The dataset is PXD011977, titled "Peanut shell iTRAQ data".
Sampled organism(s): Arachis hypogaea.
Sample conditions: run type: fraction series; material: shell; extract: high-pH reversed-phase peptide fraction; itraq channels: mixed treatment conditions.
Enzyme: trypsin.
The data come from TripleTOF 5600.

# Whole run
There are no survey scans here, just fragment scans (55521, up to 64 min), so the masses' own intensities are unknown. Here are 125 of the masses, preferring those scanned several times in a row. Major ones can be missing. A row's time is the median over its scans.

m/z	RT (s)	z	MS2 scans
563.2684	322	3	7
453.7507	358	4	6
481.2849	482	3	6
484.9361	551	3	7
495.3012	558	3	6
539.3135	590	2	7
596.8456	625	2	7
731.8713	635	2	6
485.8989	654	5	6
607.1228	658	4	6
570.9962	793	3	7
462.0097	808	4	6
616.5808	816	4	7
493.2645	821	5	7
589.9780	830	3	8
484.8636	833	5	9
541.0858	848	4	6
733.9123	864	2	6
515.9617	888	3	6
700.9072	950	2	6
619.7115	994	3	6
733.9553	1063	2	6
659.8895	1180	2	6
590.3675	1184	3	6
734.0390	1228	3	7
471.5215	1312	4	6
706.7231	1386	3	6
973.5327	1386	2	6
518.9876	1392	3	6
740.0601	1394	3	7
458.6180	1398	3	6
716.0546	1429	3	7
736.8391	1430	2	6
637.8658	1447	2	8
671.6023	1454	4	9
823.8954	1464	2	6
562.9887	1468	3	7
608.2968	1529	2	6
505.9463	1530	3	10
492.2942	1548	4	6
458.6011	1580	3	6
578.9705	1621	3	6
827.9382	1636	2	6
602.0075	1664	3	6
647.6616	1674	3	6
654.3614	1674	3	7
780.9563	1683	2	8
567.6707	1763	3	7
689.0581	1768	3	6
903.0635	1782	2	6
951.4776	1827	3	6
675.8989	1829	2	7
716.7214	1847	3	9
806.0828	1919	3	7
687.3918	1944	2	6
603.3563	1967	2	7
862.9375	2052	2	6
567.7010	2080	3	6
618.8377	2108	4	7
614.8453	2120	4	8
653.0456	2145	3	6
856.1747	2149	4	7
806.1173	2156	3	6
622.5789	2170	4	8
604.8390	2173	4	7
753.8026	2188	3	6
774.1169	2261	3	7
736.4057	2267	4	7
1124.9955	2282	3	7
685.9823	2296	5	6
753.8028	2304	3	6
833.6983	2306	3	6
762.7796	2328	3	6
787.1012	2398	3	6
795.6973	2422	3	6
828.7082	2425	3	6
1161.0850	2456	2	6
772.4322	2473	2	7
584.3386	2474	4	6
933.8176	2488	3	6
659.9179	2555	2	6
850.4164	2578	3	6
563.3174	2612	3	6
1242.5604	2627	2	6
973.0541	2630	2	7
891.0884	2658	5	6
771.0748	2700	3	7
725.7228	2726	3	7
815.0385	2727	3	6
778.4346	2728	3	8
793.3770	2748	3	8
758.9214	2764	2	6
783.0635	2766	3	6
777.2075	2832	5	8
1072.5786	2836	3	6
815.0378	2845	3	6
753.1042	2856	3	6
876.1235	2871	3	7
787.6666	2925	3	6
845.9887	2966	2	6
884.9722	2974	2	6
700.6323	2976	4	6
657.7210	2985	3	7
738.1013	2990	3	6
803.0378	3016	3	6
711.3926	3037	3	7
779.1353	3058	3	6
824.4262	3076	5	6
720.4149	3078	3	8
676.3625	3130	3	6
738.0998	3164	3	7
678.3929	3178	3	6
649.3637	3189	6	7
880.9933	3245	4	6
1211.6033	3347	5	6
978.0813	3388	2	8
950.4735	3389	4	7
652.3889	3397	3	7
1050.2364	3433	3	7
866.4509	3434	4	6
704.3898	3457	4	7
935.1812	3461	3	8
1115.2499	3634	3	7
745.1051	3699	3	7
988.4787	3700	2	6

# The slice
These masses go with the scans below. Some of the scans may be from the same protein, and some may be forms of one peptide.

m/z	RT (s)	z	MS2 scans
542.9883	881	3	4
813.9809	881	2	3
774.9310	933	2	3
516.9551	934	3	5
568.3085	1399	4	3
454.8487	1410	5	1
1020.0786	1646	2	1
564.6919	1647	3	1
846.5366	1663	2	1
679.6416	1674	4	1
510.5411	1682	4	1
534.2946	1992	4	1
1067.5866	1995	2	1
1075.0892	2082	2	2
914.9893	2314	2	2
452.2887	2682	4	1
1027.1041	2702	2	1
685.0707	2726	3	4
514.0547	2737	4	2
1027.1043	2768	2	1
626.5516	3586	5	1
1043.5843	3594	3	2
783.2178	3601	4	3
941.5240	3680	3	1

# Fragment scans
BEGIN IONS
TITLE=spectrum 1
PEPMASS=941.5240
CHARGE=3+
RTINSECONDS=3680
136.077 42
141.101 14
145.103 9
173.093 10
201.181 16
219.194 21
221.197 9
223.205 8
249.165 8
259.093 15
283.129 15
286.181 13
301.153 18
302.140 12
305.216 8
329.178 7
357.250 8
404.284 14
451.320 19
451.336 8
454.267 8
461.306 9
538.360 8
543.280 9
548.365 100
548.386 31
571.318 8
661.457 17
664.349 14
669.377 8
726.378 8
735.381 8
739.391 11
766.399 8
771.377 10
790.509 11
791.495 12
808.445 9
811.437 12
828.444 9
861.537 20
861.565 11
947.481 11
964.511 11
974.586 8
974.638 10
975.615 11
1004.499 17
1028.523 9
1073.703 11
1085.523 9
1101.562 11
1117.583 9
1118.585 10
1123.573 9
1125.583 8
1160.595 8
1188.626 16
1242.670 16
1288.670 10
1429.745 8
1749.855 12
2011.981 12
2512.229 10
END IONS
Proposed peptide: TALVDAASVSSLMTTTEAVIAELPK[+304.2054]
Match confidence: 0.90
From: Chaperonin CPN60-2 (Ahy_B09g098393, A0A444XRR8)
Marked peaks: 451.320 y(1), 548.365 y(2), 661.457 y(3), 790.509 y(4), 861.537 y(5), 974.638 y(6), 1073.703 y(7), 173.093 b(2), 286.181 b(3), 571.318 b(6), 828.444 b(9), 1749.855 b(18), 305.216 whole tag

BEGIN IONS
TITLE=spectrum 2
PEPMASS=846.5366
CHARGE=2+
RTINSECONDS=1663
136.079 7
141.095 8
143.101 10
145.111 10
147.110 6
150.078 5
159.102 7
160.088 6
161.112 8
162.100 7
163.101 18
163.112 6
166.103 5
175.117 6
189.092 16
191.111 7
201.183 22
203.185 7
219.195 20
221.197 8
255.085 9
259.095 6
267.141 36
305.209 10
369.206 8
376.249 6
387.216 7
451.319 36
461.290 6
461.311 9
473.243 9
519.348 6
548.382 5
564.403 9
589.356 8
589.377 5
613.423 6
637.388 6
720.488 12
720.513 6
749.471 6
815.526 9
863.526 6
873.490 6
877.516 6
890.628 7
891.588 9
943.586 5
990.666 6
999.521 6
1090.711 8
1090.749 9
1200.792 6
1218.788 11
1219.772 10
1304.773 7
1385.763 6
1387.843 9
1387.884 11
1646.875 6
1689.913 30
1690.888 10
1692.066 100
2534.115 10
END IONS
Proposed peptide: [+304.2054]-GVQIIQNALK[+304.2054]
Match confidence: 0.90
From: Chaperonin CPN60-2 (Ahy_B09g098393, A0A444XRR8)
Marked peaks: 451.319 y(1), 564.403 y(2), 749.471 y(4), 461.311 b(2), 589.356 b(3), 815.526 b(5), 943.586 b(6), 1692.066 precursor, 305.209 whole tag

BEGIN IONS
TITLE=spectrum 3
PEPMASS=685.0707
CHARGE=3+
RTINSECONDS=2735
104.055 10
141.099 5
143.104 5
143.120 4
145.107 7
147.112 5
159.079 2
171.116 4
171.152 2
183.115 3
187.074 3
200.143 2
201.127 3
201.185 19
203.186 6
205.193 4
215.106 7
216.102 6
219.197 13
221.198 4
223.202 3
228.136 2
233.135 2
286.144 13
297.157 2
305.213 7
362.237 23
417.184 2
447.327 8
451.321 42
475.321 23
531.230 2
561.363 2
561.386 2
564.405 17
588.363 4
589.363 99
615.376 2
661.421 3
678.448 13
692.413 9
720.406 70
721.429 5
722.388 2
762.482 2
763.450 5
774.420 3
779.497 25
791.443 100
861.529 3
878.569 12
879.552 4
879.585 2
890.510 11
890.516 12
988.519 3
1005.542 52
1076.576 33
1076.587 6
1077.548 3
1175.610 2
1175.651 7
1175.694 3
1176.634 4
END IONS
Proposed peptide: [+304.2054]-GINMAVDAVVTNLK[+304.2054]
Match confidence: 0.99
From: Chaperonin CPN60-2 (Ahy_B09g098393, A0A444XRR8)
Marked peaks: 451.321 y(1), 564.405 y(2), 678.448 y(3), 779.497 y(4), 878.569 y(5), 362.237 b(1), 475.321 b(2), 589.363 b(3), 720.406 b(4), 791.443 b(5), 890.510 b(6), 1005.542 b(7), 1076.576 b(8), 1175.651 b(9), 661.421 y(3)-17, 774.420 b(5)-17, 988.519 b(7)-17, 447.327 a(2), 692.413 a(4), 763.450 a(5), 143.120 internal AV-28, 159.079 internal DA-28, 171.116 internal AV, 187.074 internal DA, 228.136 internal IN, 286.144 internal AVD, 417.184 internal MAVD, 104.055 immonium M, 305.213 whole tag

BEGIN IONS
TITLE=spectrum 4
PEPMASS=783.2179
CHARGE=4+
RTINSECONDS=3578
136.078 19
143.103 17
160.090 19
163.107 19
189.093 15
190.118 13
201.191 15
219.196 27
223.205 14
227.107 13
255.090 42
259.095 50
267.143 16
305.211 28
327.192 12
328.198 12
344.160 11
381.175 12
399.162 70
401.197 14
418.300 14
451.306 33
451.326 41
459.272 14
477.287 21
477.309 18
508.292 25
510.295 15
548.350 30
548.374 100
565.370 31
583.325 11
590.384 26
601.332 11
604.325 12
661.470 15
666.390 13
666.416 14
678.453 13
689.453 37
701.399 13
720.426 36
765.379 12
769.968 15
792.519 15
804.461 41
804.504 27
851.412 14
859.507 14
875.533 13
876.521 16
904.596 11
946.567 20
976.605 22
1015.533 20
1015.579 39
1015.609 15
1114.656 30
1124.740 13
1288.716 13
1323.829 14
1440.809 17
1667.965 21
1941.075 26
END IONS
Proposed peptide: [+304.2054]-QRPLLIVAEDVESDALATLILNK[+304.2054]
Match confidence: 0.90
From: Chaperonin CPN60-2 (Ahy_B09g098393, A0A444XRR8)
Marked peaks: 451.326 y(1), 565.370 y(2), 678.453 y(3), 904.596 y(5), 1124.740 b(7), 720.426 b(10)^2, 769.968 b(11)^2, 1667.965 b(12), 1941.075 b(15)

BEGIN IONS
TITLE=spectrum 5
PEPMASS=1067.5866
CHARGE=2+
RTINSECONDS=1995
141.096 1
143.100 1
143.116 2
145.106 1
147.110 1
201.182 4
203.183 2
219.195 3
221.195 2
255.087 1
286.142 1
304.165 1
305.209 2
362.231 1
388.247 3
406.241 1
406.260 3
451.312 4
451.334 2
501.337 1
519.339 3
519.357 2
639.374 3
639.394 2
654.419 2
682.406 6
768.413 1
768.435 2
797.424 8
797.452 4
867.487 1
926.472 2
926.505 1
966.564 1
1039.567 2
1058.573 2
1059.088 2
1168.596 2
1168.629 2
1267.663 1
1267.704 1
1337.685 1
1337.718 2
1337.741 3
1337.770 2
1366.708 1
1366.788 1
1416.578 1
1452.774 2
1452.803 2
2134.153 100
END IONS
Proposed peptide: [+304.2054]-TLYN[+0.9840]ELEVVEGMK[+304.2054]
Match confidence: 0.99
From: Chaperonin CPN60-2 (Ahy_B09g098393, A0A444XRR8)
Marked peaks: 451.312 y(1), 639.374 y(3), 768.413 y(4), 867.487 y(5), 966.564 y(6), 1337.718 y(9), 1452.774 y(10), 406.260 b(1), 519.339 b(2), 682.406 b(3), 797.424 b(4), 926.472 b(5), 1039.567 b(6), 1168.596 b(7), 1267.663 b(8), 1366.708 b(9), 501.337 b(2)-18, 654.419 a(3), 1058.573 precursor-18^2, 2134.153 precursor, 305.209 whole tag

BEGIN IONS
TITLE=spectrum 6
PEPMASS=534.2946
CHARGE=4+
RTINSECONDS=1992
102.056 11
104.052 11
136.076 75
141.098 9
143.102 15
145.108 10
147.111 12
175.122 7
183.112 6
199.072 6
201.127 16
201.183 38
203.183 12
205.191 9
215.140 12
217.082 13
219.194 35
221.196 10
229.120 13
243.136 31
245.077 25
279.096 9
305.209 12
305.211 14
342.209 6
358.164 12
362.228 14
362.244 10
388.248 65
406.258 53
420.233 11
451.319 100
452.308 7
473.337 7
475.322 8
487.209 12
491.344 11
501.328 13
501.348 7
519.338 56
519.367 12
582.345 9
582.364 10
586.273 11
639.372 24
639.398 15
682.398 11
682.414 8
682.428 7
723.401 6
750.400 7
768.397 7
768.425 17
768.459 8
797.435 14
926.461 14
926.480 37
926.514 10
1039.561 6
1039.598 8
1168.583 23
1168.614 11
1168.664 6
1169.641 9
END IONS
The same neutral mass as scan 5, at another charge and at about the same time. The peaks in common include that scan's b(3), b(4), b(5), b(6), b(7), y(1), y(3) and y(4).
Proposed peptide: [+304.2054]-TLYN[+0.9840]ELEVVEGMK[+304.2054]
Match confidence: 0.99
From: Chaperonin CPN60-2 (Ahy_B09g098393, A0A444XRR8)
Marked peaks: 451.319 y(1), 582.364 y(2), 639.372 y(3), 768.425 y(4), 406.258 b(1), 519.338 b(2), 682.414 b(3), 797.435 b(4), 926.480 b(5), 1039.561 b(6), 1168.614 b(7), 750.400 y(4)-18, 501.328 b(2)-18, 491.344 a(2), 215.140 internal EL-28, 217.082 internal N[+0.9840]E-28, 229.120 internal EV, 243.136 internal EL, 245.077 internal N[+0.9840]E, 279.096 internal YN[+0.9840], 358.164 internal N[+0.9840]EL, 102.056 immonium E, 104.052 immonium M, 136.076 immonium Y, 305.211 whole tag

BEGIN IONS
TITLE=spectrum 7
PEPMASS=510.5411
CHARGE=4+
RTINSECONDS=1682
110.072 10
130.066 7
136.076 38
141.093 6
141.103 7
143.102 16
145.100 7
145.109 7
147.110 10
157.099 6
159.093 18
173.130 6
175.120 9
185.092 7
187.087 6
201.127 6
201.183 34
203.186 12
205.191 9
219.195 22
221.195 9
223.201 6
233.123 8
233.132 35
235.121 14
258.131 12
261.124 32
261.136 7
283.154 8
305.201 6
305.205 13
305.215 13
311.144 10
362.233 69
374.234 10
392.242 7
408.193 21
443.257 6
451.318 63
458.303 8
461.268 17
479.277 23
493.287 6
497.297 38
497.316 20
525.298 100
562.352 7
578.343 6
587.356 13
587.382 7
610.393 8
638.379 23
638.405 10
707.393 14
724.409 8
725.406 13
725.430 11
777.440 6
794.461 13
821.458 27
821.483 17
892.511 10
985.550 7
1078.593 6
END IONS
Proposed peptide: [+304.2054]-GYISPYFITNQK[+304.2054]
Match confidence: 0.99
From: Chaperonin CPN60-2 (Ahy_B09g098393, A0A444XRR8)
Marked peaks: 451.318 y(1), 794.461 y(4), 362.233 b(1), 525.298 b(2), 638.379 b(3), 725.406 b(4), 562.352 y(2)-17, 777.440 y(4)-17, 707.393 b(4)-18, 497.297 a(2), 610.393 a(3), 408.193 internal PYF, 136.076 immonium Y

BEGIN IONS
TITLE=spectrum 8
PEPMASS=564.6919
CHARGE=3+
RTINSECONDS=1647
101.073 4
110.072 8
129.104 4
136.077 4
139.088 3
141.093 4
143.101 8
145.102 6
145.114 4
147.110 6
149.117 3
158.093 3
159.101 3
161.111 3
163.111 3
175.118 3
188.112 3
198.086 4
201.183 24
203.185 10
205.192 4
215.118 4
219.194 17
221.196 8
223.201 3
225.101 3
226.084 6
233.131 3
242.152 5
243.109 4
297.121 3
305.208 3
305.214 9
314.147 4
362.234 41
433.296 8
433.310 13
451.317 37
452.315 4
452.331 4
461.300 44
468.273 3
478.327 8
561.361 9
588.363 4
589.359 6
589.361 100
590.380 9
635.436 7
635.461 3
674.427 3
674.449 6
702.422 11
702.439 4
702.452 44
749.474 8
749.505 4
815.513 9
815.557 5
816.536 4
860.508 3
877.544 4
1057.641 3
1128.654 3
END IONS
The same neutral mass as scan 2, at another charge and at about the same time. Recurring here: that scan's b(2), b(3), y(1) and y(4).
Proposed peptide: [+304.2054]-GVQIIQNALK[+304.2054]
Match confidence: 0.99
From: Chaperonin CPN60-2 (Ahy_B09g098393, A0A444XRR8)
Marked peaks: 451.317 y(1), 635.436 y(3), 749.474 y(4), 877.544 y(5), 362.234 b(1), 461.300 b(2), 589.361 b(3), 702.439 b(4), 1057.641 b(7), 1128.654 b(8), 860.508 y(5)-17, 433.310 a(2), 561.361 a(3), 674.449 a(4), 243.109 internal QN, 314.147 internal QNA, 305.214 whole tag

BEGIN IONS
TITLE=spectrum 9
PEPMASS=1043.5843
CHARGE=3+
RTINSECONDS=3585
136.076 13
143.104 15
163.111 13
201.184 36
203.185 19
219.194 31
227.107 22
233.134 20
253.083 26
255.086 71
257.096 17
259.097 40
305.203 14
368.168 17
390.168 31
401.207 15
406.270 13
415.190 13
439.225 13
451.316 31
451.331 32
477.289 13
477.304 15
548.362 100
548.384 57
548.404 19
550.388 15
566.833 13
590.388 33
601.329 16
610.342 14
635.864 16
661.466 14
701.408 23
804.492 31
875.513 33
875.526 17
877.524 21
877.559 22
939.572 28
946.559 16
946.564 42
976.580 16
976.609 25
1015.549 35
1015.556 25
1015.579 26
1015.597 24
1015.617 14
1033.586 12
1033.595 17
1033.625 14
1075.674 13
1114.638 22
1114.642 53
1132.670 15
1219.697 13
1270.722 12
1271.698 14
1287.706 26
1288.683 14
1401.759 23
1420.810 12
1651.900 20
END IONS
Proposed peptide: [+304.2054]-TALVDAASVSSLMTTTEAVVSELPK[+304.2054]
Match confidence: 0.99
From: a variant or close relative of Chaperonin CPN60-2 (Ahy_B09g098393, A0A444XRR8)
Marked peaks: 451.316 y(1), 548.362 y(2), 661.466 y(3), 877.524 y(5), 976.609 y(6), 1075.674 y(7), 406.270 b(1), 477.304 b(2), 590.388 b(3), 804.492 b(5), 875.513 b(6), 946.559 b(7), 1033.586 b(8), 1132.670 b(9), 1219.697 b(10), 1651.900 b(14), 1015.579 b(8)-18, 1114.642 b(9)-18, 1288.683 b(11)-18, 401.207 internal TEAV

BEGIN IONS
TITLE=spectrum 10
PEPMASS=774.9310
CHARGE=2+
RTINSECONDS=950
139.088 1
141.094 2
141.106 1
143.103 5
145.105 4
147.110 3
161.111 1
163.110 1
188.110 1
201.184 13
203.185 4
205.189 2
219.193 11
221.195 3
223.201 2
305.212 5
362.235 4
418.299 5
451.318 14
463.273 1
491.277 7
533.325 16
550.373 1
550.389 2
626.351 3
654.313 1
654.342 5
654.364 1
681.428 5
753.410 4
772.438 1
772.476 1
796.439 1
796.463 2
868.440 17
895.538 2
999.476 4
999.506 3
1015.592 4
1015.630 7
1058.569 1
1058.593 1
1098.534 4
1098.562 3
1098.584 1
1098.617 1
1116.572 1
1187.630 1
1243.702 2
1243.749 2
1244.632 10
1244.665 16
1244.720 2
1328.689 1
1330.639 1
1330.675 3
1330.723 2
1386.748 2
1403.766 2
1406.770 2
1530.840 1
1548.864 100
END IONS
Proposed peptide: [+304.2054]-GEYVDMVK[+304.2054]
Match confidence: 0.99
From: Chaperonin CPN60-2 (Ahy_B09g098393, A0A444XRR8)
Marked peaks: 451.318 y(1), 550.389 y(2), 681.428 y(3), 796.463 y(4), 1058.593 y(6), 1187.630 y(7), 362.235 b(1), 491.277 b(2), 654.342 b(3), 753.410 b(4), 868.440 b(5), 999.476 b(6), 1098.534 b(7), 626.351 a(3), 1548.864 precursor, 305.212 whole tag

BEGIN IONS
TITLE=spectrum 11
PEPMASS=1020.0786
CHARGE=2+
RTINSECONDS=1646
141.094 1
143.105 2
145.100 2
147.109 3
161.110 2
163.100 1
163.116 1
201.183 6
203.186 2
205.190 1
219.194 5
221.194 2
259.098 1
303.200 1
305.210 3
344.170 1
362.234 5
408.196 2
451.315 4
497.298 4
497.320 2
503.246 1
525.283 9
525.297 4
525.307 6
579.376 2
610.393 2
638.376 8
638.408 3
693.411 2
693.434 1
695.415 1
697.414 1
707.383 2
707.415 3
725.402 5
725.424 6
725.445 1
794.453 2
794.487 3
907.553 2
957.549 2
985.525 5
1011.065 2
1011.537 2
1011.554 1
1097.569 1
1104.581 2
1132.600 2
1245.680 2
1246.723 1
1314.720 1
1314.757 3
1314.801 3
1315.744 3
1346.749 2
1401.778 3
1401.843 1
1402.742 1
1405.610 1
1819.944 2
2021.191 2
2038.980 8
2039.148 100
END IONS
The same neutral mass as scan 7, at another charge. The peaks in common include that scan's b(1), b(2), b(3), y(1) and y(4).
Proposed peptide: [+304.2054]-GYISPYFITNQK[+304.2054]
Match confidence: 0.99
From: Chaperonin CPN60-2 (Ahy_B09g098393, A0A444XRR8)
Marked peaks: 451.315 y(1), 579.376 y(2), 693.411 y(3), 794.453 y(4), 907.553 y(5), 1314.720 y(8), 1401.778 y(9), 362.234 b(1), 525.297 b(2), 638.376 b(3), 725.424 b(4), 985.525 b(6), 1132.600 b(7), 1245.680 b(8), 1346.749 b(9), 707.415 b(4)-18, 497.298 a(2), 610.393 a(3), 697.414 a(4), 1011.065 precursor-18^2, 1011.554 precursor-17^2, 2039.148 precursor, 305.210 whole tag

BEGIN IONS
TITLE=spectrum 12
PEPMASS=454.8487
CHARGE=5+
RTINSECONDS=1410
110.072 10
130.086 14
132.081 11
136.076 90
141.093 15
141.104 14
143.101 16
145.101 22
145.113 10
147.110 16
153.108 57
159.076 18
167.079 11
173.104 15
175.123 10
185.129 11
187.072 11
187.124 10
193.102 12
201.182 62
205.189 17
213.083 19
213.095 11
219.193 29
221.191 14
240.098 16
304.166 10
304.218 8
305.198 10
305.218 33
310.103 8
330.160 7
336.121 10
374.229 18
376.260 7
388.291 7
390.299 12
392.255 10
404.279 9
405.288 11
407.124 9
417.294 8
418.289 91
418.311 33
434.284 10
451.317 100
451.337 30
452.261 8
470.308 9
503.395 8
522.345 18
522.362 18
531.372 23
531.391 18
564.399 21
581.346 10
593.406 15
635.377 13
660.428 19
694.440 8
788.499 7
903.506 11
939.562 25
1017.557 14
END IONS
Proposed peptide: [+304.2054]-LLEQDNPDLGYDAAK[+304.2054]
Match confidence: 0.99
From: Chaperonin CPN60-2 (Ahy_B09g098393, A0A444XRR8)
Marked peaks: 451.317 y(1), 522.362 y(2), 418.289 b(1), 531.372 b(2), 660.428 b(3), 903.506 b(5), 1017.557 b(6), 434.284 y(1)-17, 390.299 a(1), 503.395 a(2), 336.121 internal GYD, 136.076 immonium Y

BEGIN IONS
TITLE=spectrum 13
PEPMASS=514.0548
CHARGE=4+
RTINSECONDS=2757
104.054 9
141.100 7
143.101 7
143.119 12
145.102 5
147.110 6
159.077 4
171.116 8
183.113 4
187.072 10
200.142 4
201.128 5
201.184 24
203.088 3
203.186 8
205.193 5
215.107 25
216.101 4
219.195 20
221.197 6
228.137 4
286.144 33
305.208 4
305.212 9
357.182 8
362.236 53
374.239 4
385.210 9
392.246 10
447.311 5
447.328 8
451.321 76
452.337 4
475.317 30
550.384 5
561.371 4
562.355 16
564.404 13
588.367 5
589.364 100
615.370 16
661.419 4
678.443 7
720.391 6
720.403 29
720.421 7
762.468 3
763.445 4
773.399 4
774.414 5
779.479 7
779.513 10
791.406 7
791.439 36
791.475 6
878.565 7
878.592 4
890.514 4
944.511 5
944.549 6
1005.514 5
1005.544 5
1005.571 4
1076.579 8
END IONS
Same neutral mass as scan 3, in a different charge state and at about the same time. The peaks in common include scan 3's b(5), b(6), b(7), b(8), y(1), y(2), y(3) and y(5).
Proposed peptide: [+304.2054]-GINMAVDAVVTNLK[+304.2054]
Match confidence: 0.99
From: Chaperonin CPN60-2 (Ahy_B09g098393, A0A444XRR8)
Marked peaks: 451.321 y(1), 564.404 y(2), 678.443 y(3), 878.565 y(5), 362.236 b(1), 475.317 b(2), 589.364 b(3), 720.403 b(4), 791.439 b(5), 890.514 b(6), 1005.544 b(7), 1076.579 b(8), 661.419 y(3)-17, 762.468 y(4)-17, 774.414 b(5)-17, 447.328 a(2), 561.371 a(3), 763.445 a(5), 159.077 internal DA-28, 187.072 internal DA, 200.142 internal IN-28, 203.088 internal MA, 216.101 internal TN, 228.137 internal IN, 385.210 internal VDAV, 104.054 immonium M, 305.212 whole tag

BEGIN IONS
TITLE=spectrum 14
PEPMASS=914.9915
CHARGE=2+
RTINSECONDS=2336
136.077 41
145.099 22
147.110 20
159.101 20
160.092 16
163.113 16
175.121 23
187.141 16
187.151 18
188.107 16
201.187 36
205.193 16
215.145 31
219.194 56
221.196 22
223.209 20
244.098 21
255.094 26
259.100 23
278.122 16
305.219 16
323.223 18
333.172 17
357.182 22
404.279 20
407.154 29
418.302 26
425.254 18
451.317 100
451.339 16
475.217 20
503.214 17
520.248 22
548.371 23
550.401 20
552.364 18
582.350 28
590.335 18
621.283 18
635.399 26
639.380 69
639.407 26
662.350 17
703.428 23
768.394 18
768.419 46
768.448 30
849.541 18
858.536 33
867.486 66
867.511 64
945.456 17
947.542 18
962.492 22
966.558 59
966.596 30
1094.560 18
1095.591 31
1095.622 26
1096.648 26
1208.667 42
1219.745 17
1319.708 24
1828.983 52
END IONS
Relative to scan 6, this peptide measures about 305.18 Da lighter. The peaks in common include that scan's y(1), y(2), y(3) and y(4).
Proposed peptide: TLYNELEVVEGMK[+304.2054]
Match confidence: 0.99
From: Chaperonin CPN60-2 (Ahy_B09g098393, A0A444XRR8)
Marked peaks: 451.317 y(1), 582.350 y(2), 639.380 y(3), 768.419 y(4), 867.486 y(5), 966.558 y(6), 1095.591 y(7), 1208.667 y(8), 621.283 b(5), 962.492 b(8), 1319.708 y(9)-18, 475.217 b(4)-17, 945.456 b(8)-17, 187.141 a(2), 407.154 internal YNE, 136.077 immonium Y

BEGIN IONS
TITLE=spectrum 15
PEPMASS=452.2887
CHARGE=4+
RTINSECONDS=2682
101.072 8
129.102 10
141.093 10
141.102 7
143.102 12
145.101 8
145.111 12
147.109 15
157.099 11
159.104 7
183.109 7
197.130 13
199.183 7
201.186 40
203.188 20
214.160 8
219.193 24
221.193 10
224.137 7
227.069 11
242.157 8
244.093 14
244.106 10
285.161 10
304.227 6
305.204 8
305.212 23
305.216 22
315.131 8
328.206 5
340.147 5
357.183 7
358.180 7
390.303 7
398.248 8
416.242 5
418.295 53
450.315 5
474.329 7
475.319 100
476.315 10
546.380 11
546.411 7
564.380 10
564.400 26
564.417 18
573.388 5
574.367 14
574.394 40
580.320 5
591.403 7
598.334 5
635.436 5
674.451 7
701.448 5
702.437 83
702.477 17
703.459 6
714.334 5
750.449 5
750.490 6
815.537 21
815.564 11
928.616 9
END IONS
Proposed peptide: [+304.2054]-IGVQIIQN[+0.9840]ALK[+304.2054]
Match confidence: 0.55
Also possible: [+304.2054]-IGVQIIQ[+0.9840]NALK[+304.2054] 0.25; [+304.2054]-IGVQIIQNALK[+304.2054] isolated at M+1 0.05
The extra dalton could be deamidation or an isotope peak.
From: Chaperonin CPN60-2 (Ahy_B09g098393, A0A444XRR8)
Marked peaks under the best match: 564.400 y(2), 635.436 y(3), 418.295 b(1), 475.319 b(2), 574.394 b(3), 702.437 b(4), 815.537 b(5), 928.616 b(6), 390.303 a(1), 674.451 a(4), 315.131 internal QN[+0.9840]A, 101.072 immonium Q, 305.212 whole tag

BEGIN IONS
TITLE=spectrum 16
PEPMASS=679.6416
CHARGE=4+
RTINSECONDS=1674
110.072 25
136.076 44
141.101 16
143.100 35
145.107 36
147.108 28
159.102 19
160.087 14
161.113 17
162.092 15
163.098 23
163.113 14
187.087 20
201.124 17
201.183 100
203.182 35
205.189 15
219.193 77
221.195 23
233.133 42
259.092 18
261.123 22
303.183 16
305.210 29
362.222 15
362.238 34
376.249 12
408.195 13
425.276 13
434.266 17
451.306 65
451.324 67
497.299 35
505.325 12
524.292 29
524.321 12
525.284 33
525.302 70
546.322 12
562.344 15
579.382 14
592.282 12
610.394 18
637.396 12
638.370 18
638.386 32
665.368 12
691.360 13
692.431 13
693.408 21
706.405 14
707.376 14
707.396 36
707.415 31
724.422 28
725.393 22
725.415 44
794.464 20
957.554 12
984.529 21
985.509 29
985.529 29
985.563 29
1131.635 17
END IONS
Proposed peptide: [+304.2054]-GYISPYFITNQK[+304.2054]NQK[+304.2054] isolated at M+2
Match confidence: 0.35
Also possible: [+304.2054]-GYISPYFITNQK[+304.2054]N[+0.9840]QK[+304.2054] isolated at M+1 0.30; [+304.2054]-GYISPYFITN[+0.9840]QK[+304.2054]NQK[+304.2054] isolated at M+1 0.25; [+304.2054]-GYISPYFITNQ[+0.9840]K[+304.2054]NQK[+304.2054] isolated at M+1 0.05
The extra dalton could be deamidation or an isotope peak.
From: Chaperonin CPN60-2 (Ahy_B09g098393, A0A444XRR8)
Marked peaks under the best match: 451.324 y(1), 579.382 y(2), 362.238 b(1), 525.302 b(2), 638.386 b(3), 725.415 b(4), 985.529 b(6), 562.344 y(2)-17, 707.415 b(4)-18, 497.299 a(2), 610.394 a(3), 408.195 internal PYF, 136.076 immonium Y

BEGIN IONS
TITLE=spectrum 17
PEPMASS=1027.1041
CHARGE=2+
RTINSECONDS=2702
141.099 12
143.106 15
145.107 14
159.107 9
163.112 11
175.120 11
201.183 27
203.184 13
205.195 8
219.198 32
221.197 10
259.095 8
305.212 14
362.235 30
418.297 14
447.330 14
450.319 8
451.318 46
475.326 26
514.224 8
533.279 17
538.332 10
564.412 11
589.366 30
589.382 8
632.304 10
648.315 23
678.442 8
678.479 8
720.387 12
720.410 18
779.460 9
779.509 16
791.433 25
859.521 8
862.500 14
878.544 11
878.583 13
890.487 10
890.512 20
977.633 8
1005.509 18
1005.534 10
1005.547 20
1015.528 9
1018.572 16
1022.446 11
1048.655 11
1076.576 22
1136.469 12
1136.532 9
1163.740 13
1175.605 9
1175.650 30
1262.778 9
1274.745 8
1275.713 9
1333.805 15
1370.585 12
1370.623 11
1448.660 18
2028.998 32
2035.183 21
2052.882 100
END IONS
Same neutral mass as scan 3, at another charge. The peaks in common include that scan's b(5), b(6), b(7), b(8), b(9), y(1), y(2) and y(3).
Proposed peptide: [+304.2054]-GINMAVDAVVTNLK[+304.2054]
Match confidence: 0.99
From: Chaperonin CPN60-2 (Ahy_B09g098393, A0A444XRR8)
Marked peaks: 451.318 y(1), 564.412 y(2), 678.442 y(3), 878.544 y(5), 977.633 y(6), 1048.655 y(7), 1262.778 y(9), 1333.805 y(10), 362.235 b(1), 475.326 b(2), 589.366 b(3), 720.410 b(4), 791.433 b(5), 890.512 b(6), 1005.534 b(7), 1076.576 b(8), 1175.650 b(9), 447.330 a(2), 1018.572 precursor-17^2, 305.212 whole tag

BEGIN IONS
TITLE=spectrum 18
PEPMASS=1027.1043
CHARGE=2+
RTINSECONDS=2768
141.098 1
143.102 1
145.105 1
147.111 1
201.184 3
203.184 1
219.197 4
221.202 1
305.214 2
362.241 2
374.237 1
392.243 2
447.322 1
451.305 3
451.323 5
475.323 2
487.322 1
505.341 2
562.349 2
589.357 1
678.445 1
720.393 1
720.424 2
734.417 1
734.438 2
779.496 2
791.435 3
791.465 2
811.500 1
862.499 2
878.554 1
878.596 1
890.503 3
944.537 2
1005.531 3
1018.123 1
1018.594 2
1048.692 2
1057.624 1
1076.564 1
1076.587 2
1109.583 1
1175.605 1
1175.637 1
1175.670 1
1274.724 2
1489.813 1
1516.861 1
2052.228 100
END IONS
Same precursor as scan 17. Recurring here: scan 17's b(5), b(6), b(7), b(8), b(9), y(1), y(3) and y(5).
Proposed peptide: [+304.2054]-GINMAVDAVVTNLK[+304.2054]
Match confidence: 0.99
From: Chaperonin CPN60-2 (Ahy_B09g098393, A0A444XRR8)
Marked peaks: 451.323 y(1), 678.445 y(3), 779.496 y(4), 878.554 y(5), 475.323 b(2), 589.357 b(3), 720.393 b(4), 791.435 b(5), 890.503 b(6), 1005.531 b(7), 1076.564 b(8), 1175.637 b(9), 1274.724 b(10), 1489.813 b(12), 447.322 a(2), 1018.594 precursor-17^2, 305.214 whole tag

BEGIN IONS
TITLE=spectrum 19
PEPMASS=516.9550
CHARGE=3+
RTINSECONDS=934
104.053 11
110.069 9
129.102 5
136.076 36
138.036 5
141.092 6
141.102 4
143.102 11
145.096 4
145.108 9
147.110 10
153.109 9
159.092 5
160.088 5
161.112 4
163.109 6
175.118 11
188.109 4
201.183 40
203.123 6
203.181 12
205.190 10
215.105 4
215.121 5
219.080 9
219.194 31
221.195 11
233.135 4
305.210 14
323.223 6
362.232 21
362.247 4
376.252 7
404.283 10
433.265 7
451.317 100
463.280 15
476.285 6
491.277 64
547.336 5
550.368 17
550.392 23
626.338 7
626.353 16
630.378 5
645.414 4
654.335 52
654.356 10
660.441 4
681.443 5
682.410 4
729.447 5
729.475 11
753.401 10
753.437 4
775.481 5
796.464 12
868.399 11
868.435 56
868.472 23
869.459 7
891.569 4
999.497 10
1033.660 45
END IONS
Same neutral mass as scan 10, in a different charge state and at about the same time. The peaks in common include scan 10's b(1), b(2), b(3), b(4), b(5), y(1), y(2) and y(4).
Proposed peptide: [+304.2054]-GEYVDMVK[+304.2054]
Match confidence: 0.99
From: Chaperonin CPN60-2 (Ahy_B09g098393, A0A444XRR8)
Marked peaks: 451.317 y(1), 550.392 y(2), 796.464 y(4), 362.232 b(1), 491.277 b(2), 654.335 b(3), 753.401 b(4), 868.435 b(5), 463.280 a(2), 626.338 a(3), 215.105 internal VD, 104.053 immonium M, 136.076 immonium Y, 305.210 whole tag

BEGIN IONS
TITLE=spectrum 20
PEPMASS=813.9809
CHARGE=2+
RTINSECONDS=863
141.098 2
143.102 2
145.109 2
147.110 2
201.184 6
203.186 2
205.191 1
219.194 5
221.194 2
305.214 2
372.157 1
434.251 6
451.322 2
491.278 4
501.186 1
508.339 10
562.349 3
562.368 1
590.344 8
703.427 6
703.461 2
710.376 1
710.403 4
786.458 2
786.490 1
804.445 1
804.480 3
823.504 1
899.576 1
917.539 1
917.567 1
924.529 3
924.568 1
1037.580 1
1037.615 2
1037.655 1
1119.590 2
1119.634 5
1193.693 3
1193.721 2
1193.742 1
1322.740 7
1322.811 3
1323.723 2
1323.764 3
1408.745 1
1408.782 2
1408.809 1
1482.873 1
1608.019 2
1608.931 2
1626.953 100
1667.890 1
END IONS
Proposed peptide: [+304.2054]-EGVITISDGK[+304.2054]
Match confidence: 0.99
From: Chaperonin CPN60-2 (Ahy_B09g098393, A0A444XRR8)
Marked peaks: 451.322 y(1), 508.339 y(2), 710.403 y(4), 924.529 y(6), 1037.615 y(7), 1193.693 y(9), 434.251 b(1), 491.278 b(2), 590.344 b(3), 703.427 b(4), 804.480 b(5), 917.567 b(6), 1119.634 b(8), 786.458 b(5)-18, 562.349 a(3), 1626.953 precursor, 305.214 whole tag

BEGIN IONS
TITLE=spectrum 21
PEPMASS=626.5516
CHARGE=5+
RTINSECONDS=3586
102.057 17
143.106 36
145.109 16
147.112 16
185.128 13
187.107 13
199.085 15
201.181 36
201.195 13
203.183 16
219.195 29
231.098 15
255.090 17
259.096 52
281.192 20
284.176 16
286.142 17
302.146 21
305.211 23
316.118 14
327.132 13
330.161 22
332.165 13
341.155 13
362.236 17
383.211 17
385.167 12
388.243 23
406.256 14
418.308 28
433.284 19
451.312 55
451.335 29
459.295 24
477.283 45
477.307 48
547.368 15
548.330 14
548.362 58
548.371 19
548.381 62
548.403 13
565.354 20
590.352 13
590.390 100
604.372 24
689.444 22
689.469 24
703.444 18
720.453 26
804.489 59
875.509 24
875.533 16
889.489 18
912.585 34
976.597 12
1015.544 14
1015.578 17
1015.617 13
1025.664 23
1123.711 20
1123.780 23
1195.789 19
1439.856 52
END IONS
Same neutral mass as scan 9, in a different charge state and at about the same time. Shared peaks include scan 9's b(3), b(5), b(6), y(1), y(2) and y(6).
Proposed peptide: [+304.2054]-TALVDAASVSSLMTTTEAVVSELPK[+304.2054]
Match confidence: 0.90
From: a variant or close relative of Chaperonin CPN60-2 (Ahy_B09g098393, A0A444XRR8)
Marked peaks: 451.312 y(1), 548.371 y(2), 976.597 y(6), 406.256 b(1), 590.390 b(3), 689.444 b(4), 804.489 b(5), 875.509 b(6), 459.295 b(2)-18, 1015.578 b(8)-18, 332.165 internal SLM, 305.211 whole tag

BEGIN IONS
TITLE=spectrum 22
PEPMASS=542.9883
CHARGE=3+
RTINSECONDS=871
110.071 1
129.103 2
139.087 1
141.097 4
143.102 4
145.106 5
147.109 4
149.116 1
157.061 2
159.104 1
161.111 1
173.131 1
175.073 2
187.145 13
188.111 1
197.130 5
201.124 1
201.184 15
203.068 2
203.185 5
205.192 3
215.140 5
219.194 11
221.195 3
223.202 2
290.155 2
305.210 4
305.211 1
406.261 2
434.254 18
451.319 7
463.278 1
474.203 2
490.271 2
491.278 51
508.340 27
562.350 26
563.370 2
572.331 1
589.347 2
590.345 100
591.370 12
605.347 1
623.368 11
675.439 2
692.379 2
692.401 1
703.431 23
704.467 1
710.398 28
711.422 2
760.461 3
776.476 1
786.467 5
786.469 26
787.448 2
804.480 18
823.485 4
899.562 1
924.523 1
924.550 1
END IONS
Same neutral mass as scan 20, in a different charge state and at about the same time. Shared peaks include scan 20's b(2), b(3), b(4), b(5), y(1), y(2), y(4) and y(6).
Proposed peptide: [+304.2054]-EGVITISDGK[+304.2054]
Match confidence: 0.99
From: Chaperonin CPN60-2 (Ahy_B09g098393, A0A444XRR8)
Marked peaks: 451.319 y(1), 508.340 y(2), 623.368 y(3), 710.398 y(4), 823.485 y(5), 924.523 y(6), 434.254 b(1), 491.278 b(2), 590.345 b(3), 703.431 b(4), 804.480 b(5), 572.331 b(3)-18, 786.467 b(5)-18, 899.562 b(6)-18, 406.261 a(1), 463.278 a(2), 562.350 a(3), 675.439 a(4), 173.131 internal IS-28, 175.073 internal SD-28, 187.145 internal IT-28, 197.130 internal IT-18, 201.124 internal IS, 203.068 internal SD, 215.140 internal IT, 305.211 whole tag

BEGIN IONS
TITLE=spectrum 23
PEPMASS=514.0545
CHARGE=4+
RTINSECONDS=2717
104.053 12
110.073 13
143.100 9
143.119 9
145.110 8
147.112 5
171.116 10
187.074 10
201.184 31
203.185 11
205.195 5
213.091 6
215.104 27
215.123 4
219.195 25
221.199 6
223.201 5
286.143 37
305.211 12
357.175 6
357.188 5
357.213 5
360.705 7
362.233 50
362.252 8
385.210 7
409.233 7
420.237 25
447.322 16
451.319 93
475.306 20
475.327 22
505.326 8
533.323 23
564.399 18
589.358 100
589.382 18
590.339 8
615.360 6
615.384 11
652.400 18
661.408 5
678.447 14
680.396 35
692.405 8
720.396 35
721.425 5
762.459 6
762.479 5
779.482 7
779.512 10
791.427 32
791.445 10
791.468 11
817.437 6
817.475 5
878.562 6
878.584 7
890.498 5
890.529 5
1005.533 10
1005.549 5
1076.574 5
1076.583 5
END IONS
The same precursor as scan 13. Shared peaks include that scan's b(5), b(6), b(7), b(8), y(1), y(2), y(3) and y(5).
Proposed peptide: [+304.2054]-GINMAVDAVVTNLK[+304.2054]
Match confidence: 0.99
From: Chaperonin CPN60-2 (Ahy_B09g098393, A0A444XRR8)
Marked peaks: 451.319 y(1), 564.399 y(2), 678.447 y(3), 779.482 y(4), 878.562 y(5), 362.233 b(1), 475.327 b(2), 589.358 b(3), 720.396 b(4), 791.445 b(5), 890.498 b(6), 1005.533 b(7), 1076.574 b(8), 661.408 y(3)-17, 762.459 y(4)-17, 447.322 a(2), 692.405 a(4), 215.104 internal VD, 357.175 internal AVDA, 385.210 internal VDAV, 104.053 immonium M, 305.211 whole tag

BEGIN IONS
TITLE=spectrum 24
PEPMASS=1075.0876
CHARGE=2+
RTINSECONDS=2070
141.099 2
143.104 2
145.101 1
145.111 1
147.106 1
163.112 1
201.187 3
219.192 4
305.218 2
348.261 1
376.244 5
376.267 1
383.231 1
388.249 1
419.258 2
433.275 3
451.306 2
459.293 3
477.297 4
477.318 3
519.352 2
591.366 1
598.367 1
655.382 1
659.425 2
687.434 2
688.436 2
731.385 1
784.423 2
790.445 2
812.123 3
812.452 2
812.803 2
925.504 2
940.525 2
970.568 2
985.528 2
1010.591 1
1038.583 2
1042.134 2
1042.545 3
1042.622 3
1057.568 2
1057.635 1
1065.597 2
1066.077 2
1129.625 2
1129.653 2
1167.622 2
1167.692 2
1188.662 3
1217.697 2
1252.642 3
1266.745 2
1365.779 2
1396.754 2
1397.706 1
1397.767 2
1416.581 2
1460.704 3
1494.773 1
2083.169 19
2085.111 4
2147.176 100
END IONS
Proposed peptide: [+304.2054]-TLYNELEVVEGM[+15.9949]K[+304.2054]
Match confidence: 0.90
From: Chaperonin CPN60-2 (Ahy_B09g098393, A0A444XRR8)
Marked peaks: 598.367 y(2), 655.382 y(3), 784.423 y(4), 519.352 b(2), 925.504 b(5), 1038.583 b(6), 1167.622 b(7), 1365.779 b(9), 1494.773 b(10), 1010.591 a(6), 1066.077 precursor-18^2, 305.218 whole tag

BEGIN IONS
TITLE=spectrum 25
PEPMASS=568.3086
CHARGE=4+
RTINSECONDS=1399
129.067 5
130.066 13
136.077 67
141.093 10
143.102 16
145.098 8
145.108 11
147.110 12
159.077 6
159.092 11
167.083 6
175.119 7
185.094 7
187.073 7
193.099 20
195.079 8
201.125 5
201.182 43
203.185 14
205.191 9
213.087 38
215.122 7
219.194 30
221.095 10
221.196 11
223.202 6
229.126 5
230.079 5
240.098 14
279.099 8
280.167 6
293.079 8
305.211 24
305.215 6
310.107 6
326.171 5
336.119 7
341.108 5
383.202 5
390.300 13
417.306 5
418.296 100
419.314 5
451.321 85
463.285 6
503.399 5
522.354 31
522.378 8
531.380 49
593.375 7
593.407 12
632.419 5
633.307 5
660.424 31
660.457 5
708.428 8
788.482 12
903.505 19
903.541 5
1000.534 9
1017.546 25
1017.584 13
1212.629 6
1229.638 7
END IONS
The same neutral mass as scan 12, at another charge and at about the same time. Shared peaks include that scan's b(1), b(2), b(3), b(5), b(6), y(1) and y(2).
Proposed peptide: [+304.2054]-LLEQDNPDLGYDAAK[+304.2054]
Match confidence: 0.99
From: Chaperonin CPN60-2 (Ahy_B09g098393, A0A444XRR8)
Marked peaks: 451.321 y(1), 522.354 y(2), 708.428 y(4), 418.296 b(1), 531.380 b(2), 660.424 b(3), 788.482 b(4), 903.505 b(5), 1017.546 b(6), 1229.638 b(8), 1000.534 b(6)-17, 1212.629 b(8)-17, 390.300 a(1), 632.419 a(3), 185.094 internal PD-28, 213.087 internal PD, 230.079 internal DN, 279.099 internal YD, 326.171 internal PDL, 336.119 internal GYD, 136.077 immonium Y, 305.211 whole tag

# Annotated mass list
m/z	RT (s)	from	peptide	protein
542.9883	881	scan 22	[+304.2054]-EGVITISDGK[+304.2054]	Chaperonin CPN60-2 (A0A444XRR8)
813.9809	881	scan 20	[+304.2054]-EGVITISDGK[+304.2054]	Chaperonin CPN60-2 (A0A444XRR8)
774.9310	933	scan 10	[+304.2054]-GEYVDMVK[+304.2054]	Chaperonin CPN60-2 (A0A444XRR8)
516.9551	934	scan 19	[+304.2054]-GEYVDMVK[+304.2054]	Chaperonin CPN60-2 (A0A444XRR8)
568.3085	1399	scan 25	[+304.2054]-LLEQDNPDLGYDAAK[+304.2054]	Chaperonin CPN60-2 (A0A444XRR8)
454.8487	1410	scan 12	[+304.2054]-LLEQDNPDLGYDAAK[+304.2054]	Chaperonin CPN60-2 (A0A444XRR8)
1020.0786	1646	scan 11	[+304.2054]-GYISPYFITNQK[+304.2054]	Chaperonin CPN60-2 (A0A444XRR8)
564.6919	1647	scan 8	[+304.2054]-GVQIIQNALK[+304.2054]	Chaperonin CPN60-2 (A0A444XRR8)
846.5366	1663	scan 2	[+304.2054]-GVQIIQNALK[+304.2054]	Chaperonin CPN60-2 (A0A444XRR8)
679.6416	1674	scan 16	[+304.2054]-GYISPYFITNQK[+304.2054]NQK[+304.2054] isolated at M+2 (uncertain)	Chaperonin CPN60-2 (A0A444XRR8)
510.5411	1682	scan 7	[+304.2054]-GYISPYFITNQK[+304.2054]	Chaperonin CPN60-2 (A0A444XRR8)
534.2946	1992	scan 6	[+304.2054]-TLYN[+0.9840]ELEVVEGMK[+304.2054]	Chaperonin CPN60-2 (A0A444XRR8)
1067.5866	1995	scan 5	[+304.2054]-TLYN[+0.9840]ELEVVEGMK[+304.2054]	Chaperonin CPN60-2 (A0A444XRR8)
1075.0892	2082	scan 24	[+304.2054]-TLYNELEVVEGM[+15.9949]K[+304.2054]	Chaperonin CPN60-2 (A0A444XRR8)
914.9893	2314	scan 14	TLYNELEVVEGMK[+304.2054]	Chaperonin CPN60-2 (A0A444XRR8)
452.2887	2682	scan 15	[+304.2054]-IGVQIIQN[+0.9840]ALK[+304.2054] (uncertain)	Chaperonin CPN60-2 (A0A444XRR8)
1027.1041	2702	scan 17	[+304.2054]-GINMAVDAVVTNLK[+304.2054]	Chaperonin CPN60-2 (A0A444XRR8)
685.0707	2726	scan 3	[+304.2054]-GINMAVDAVVTNLK[+304.2054]	Chaperonin CPN60-2 (A0A444XRR8)
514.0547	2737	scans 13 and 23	[+304.2054]-GINMAVDAVVTNLK[+304.2054]	Chaperonin CPN60-2 (A0A444XRR8)
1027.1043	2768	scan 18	[+304.2054]-GINMAVDAVVTNLK[+304.2054]	Chaperonin CPN60-2 (A0A444XRR8)
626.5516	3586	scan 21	[+304.2054]-TALVDAASVSSLMTTTEAVVSELPK[+304.2054]	a variant or close relative of Chaperonin CPN60-2 (A0A444XRR8)
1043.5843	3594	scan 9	[+304.2054]-TALVDAASVSSLMTTTEAVVSELPK[+304.2054]	a variant or close relative of Chaperonin CPN60-2 (A0A444XRR8)
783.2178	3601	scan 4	[+304.2054]-QRPLLIVAEDVESDALATLILNK[+304.2054]	Chaperonin CPN60-2 (A0A444XRR8)
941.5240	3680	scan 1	TALVDAASVSSLMTTTEAVIAELPK[+304.2054]	Chaperonin CPN60-2 (A0A444XRR8)

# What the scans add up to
- Scans 1, 2, 3, 4, 5, 6, 7, 8, 9, 10, 11, 12, 13, 14, 15, 16, 17, 18, 19, 20, 21, 22, 23, 24 and 25: 12 peptides of Chaperonin CPN60-2 (Ahy_B09g098393, A0A444XRR8) or of its close relatives.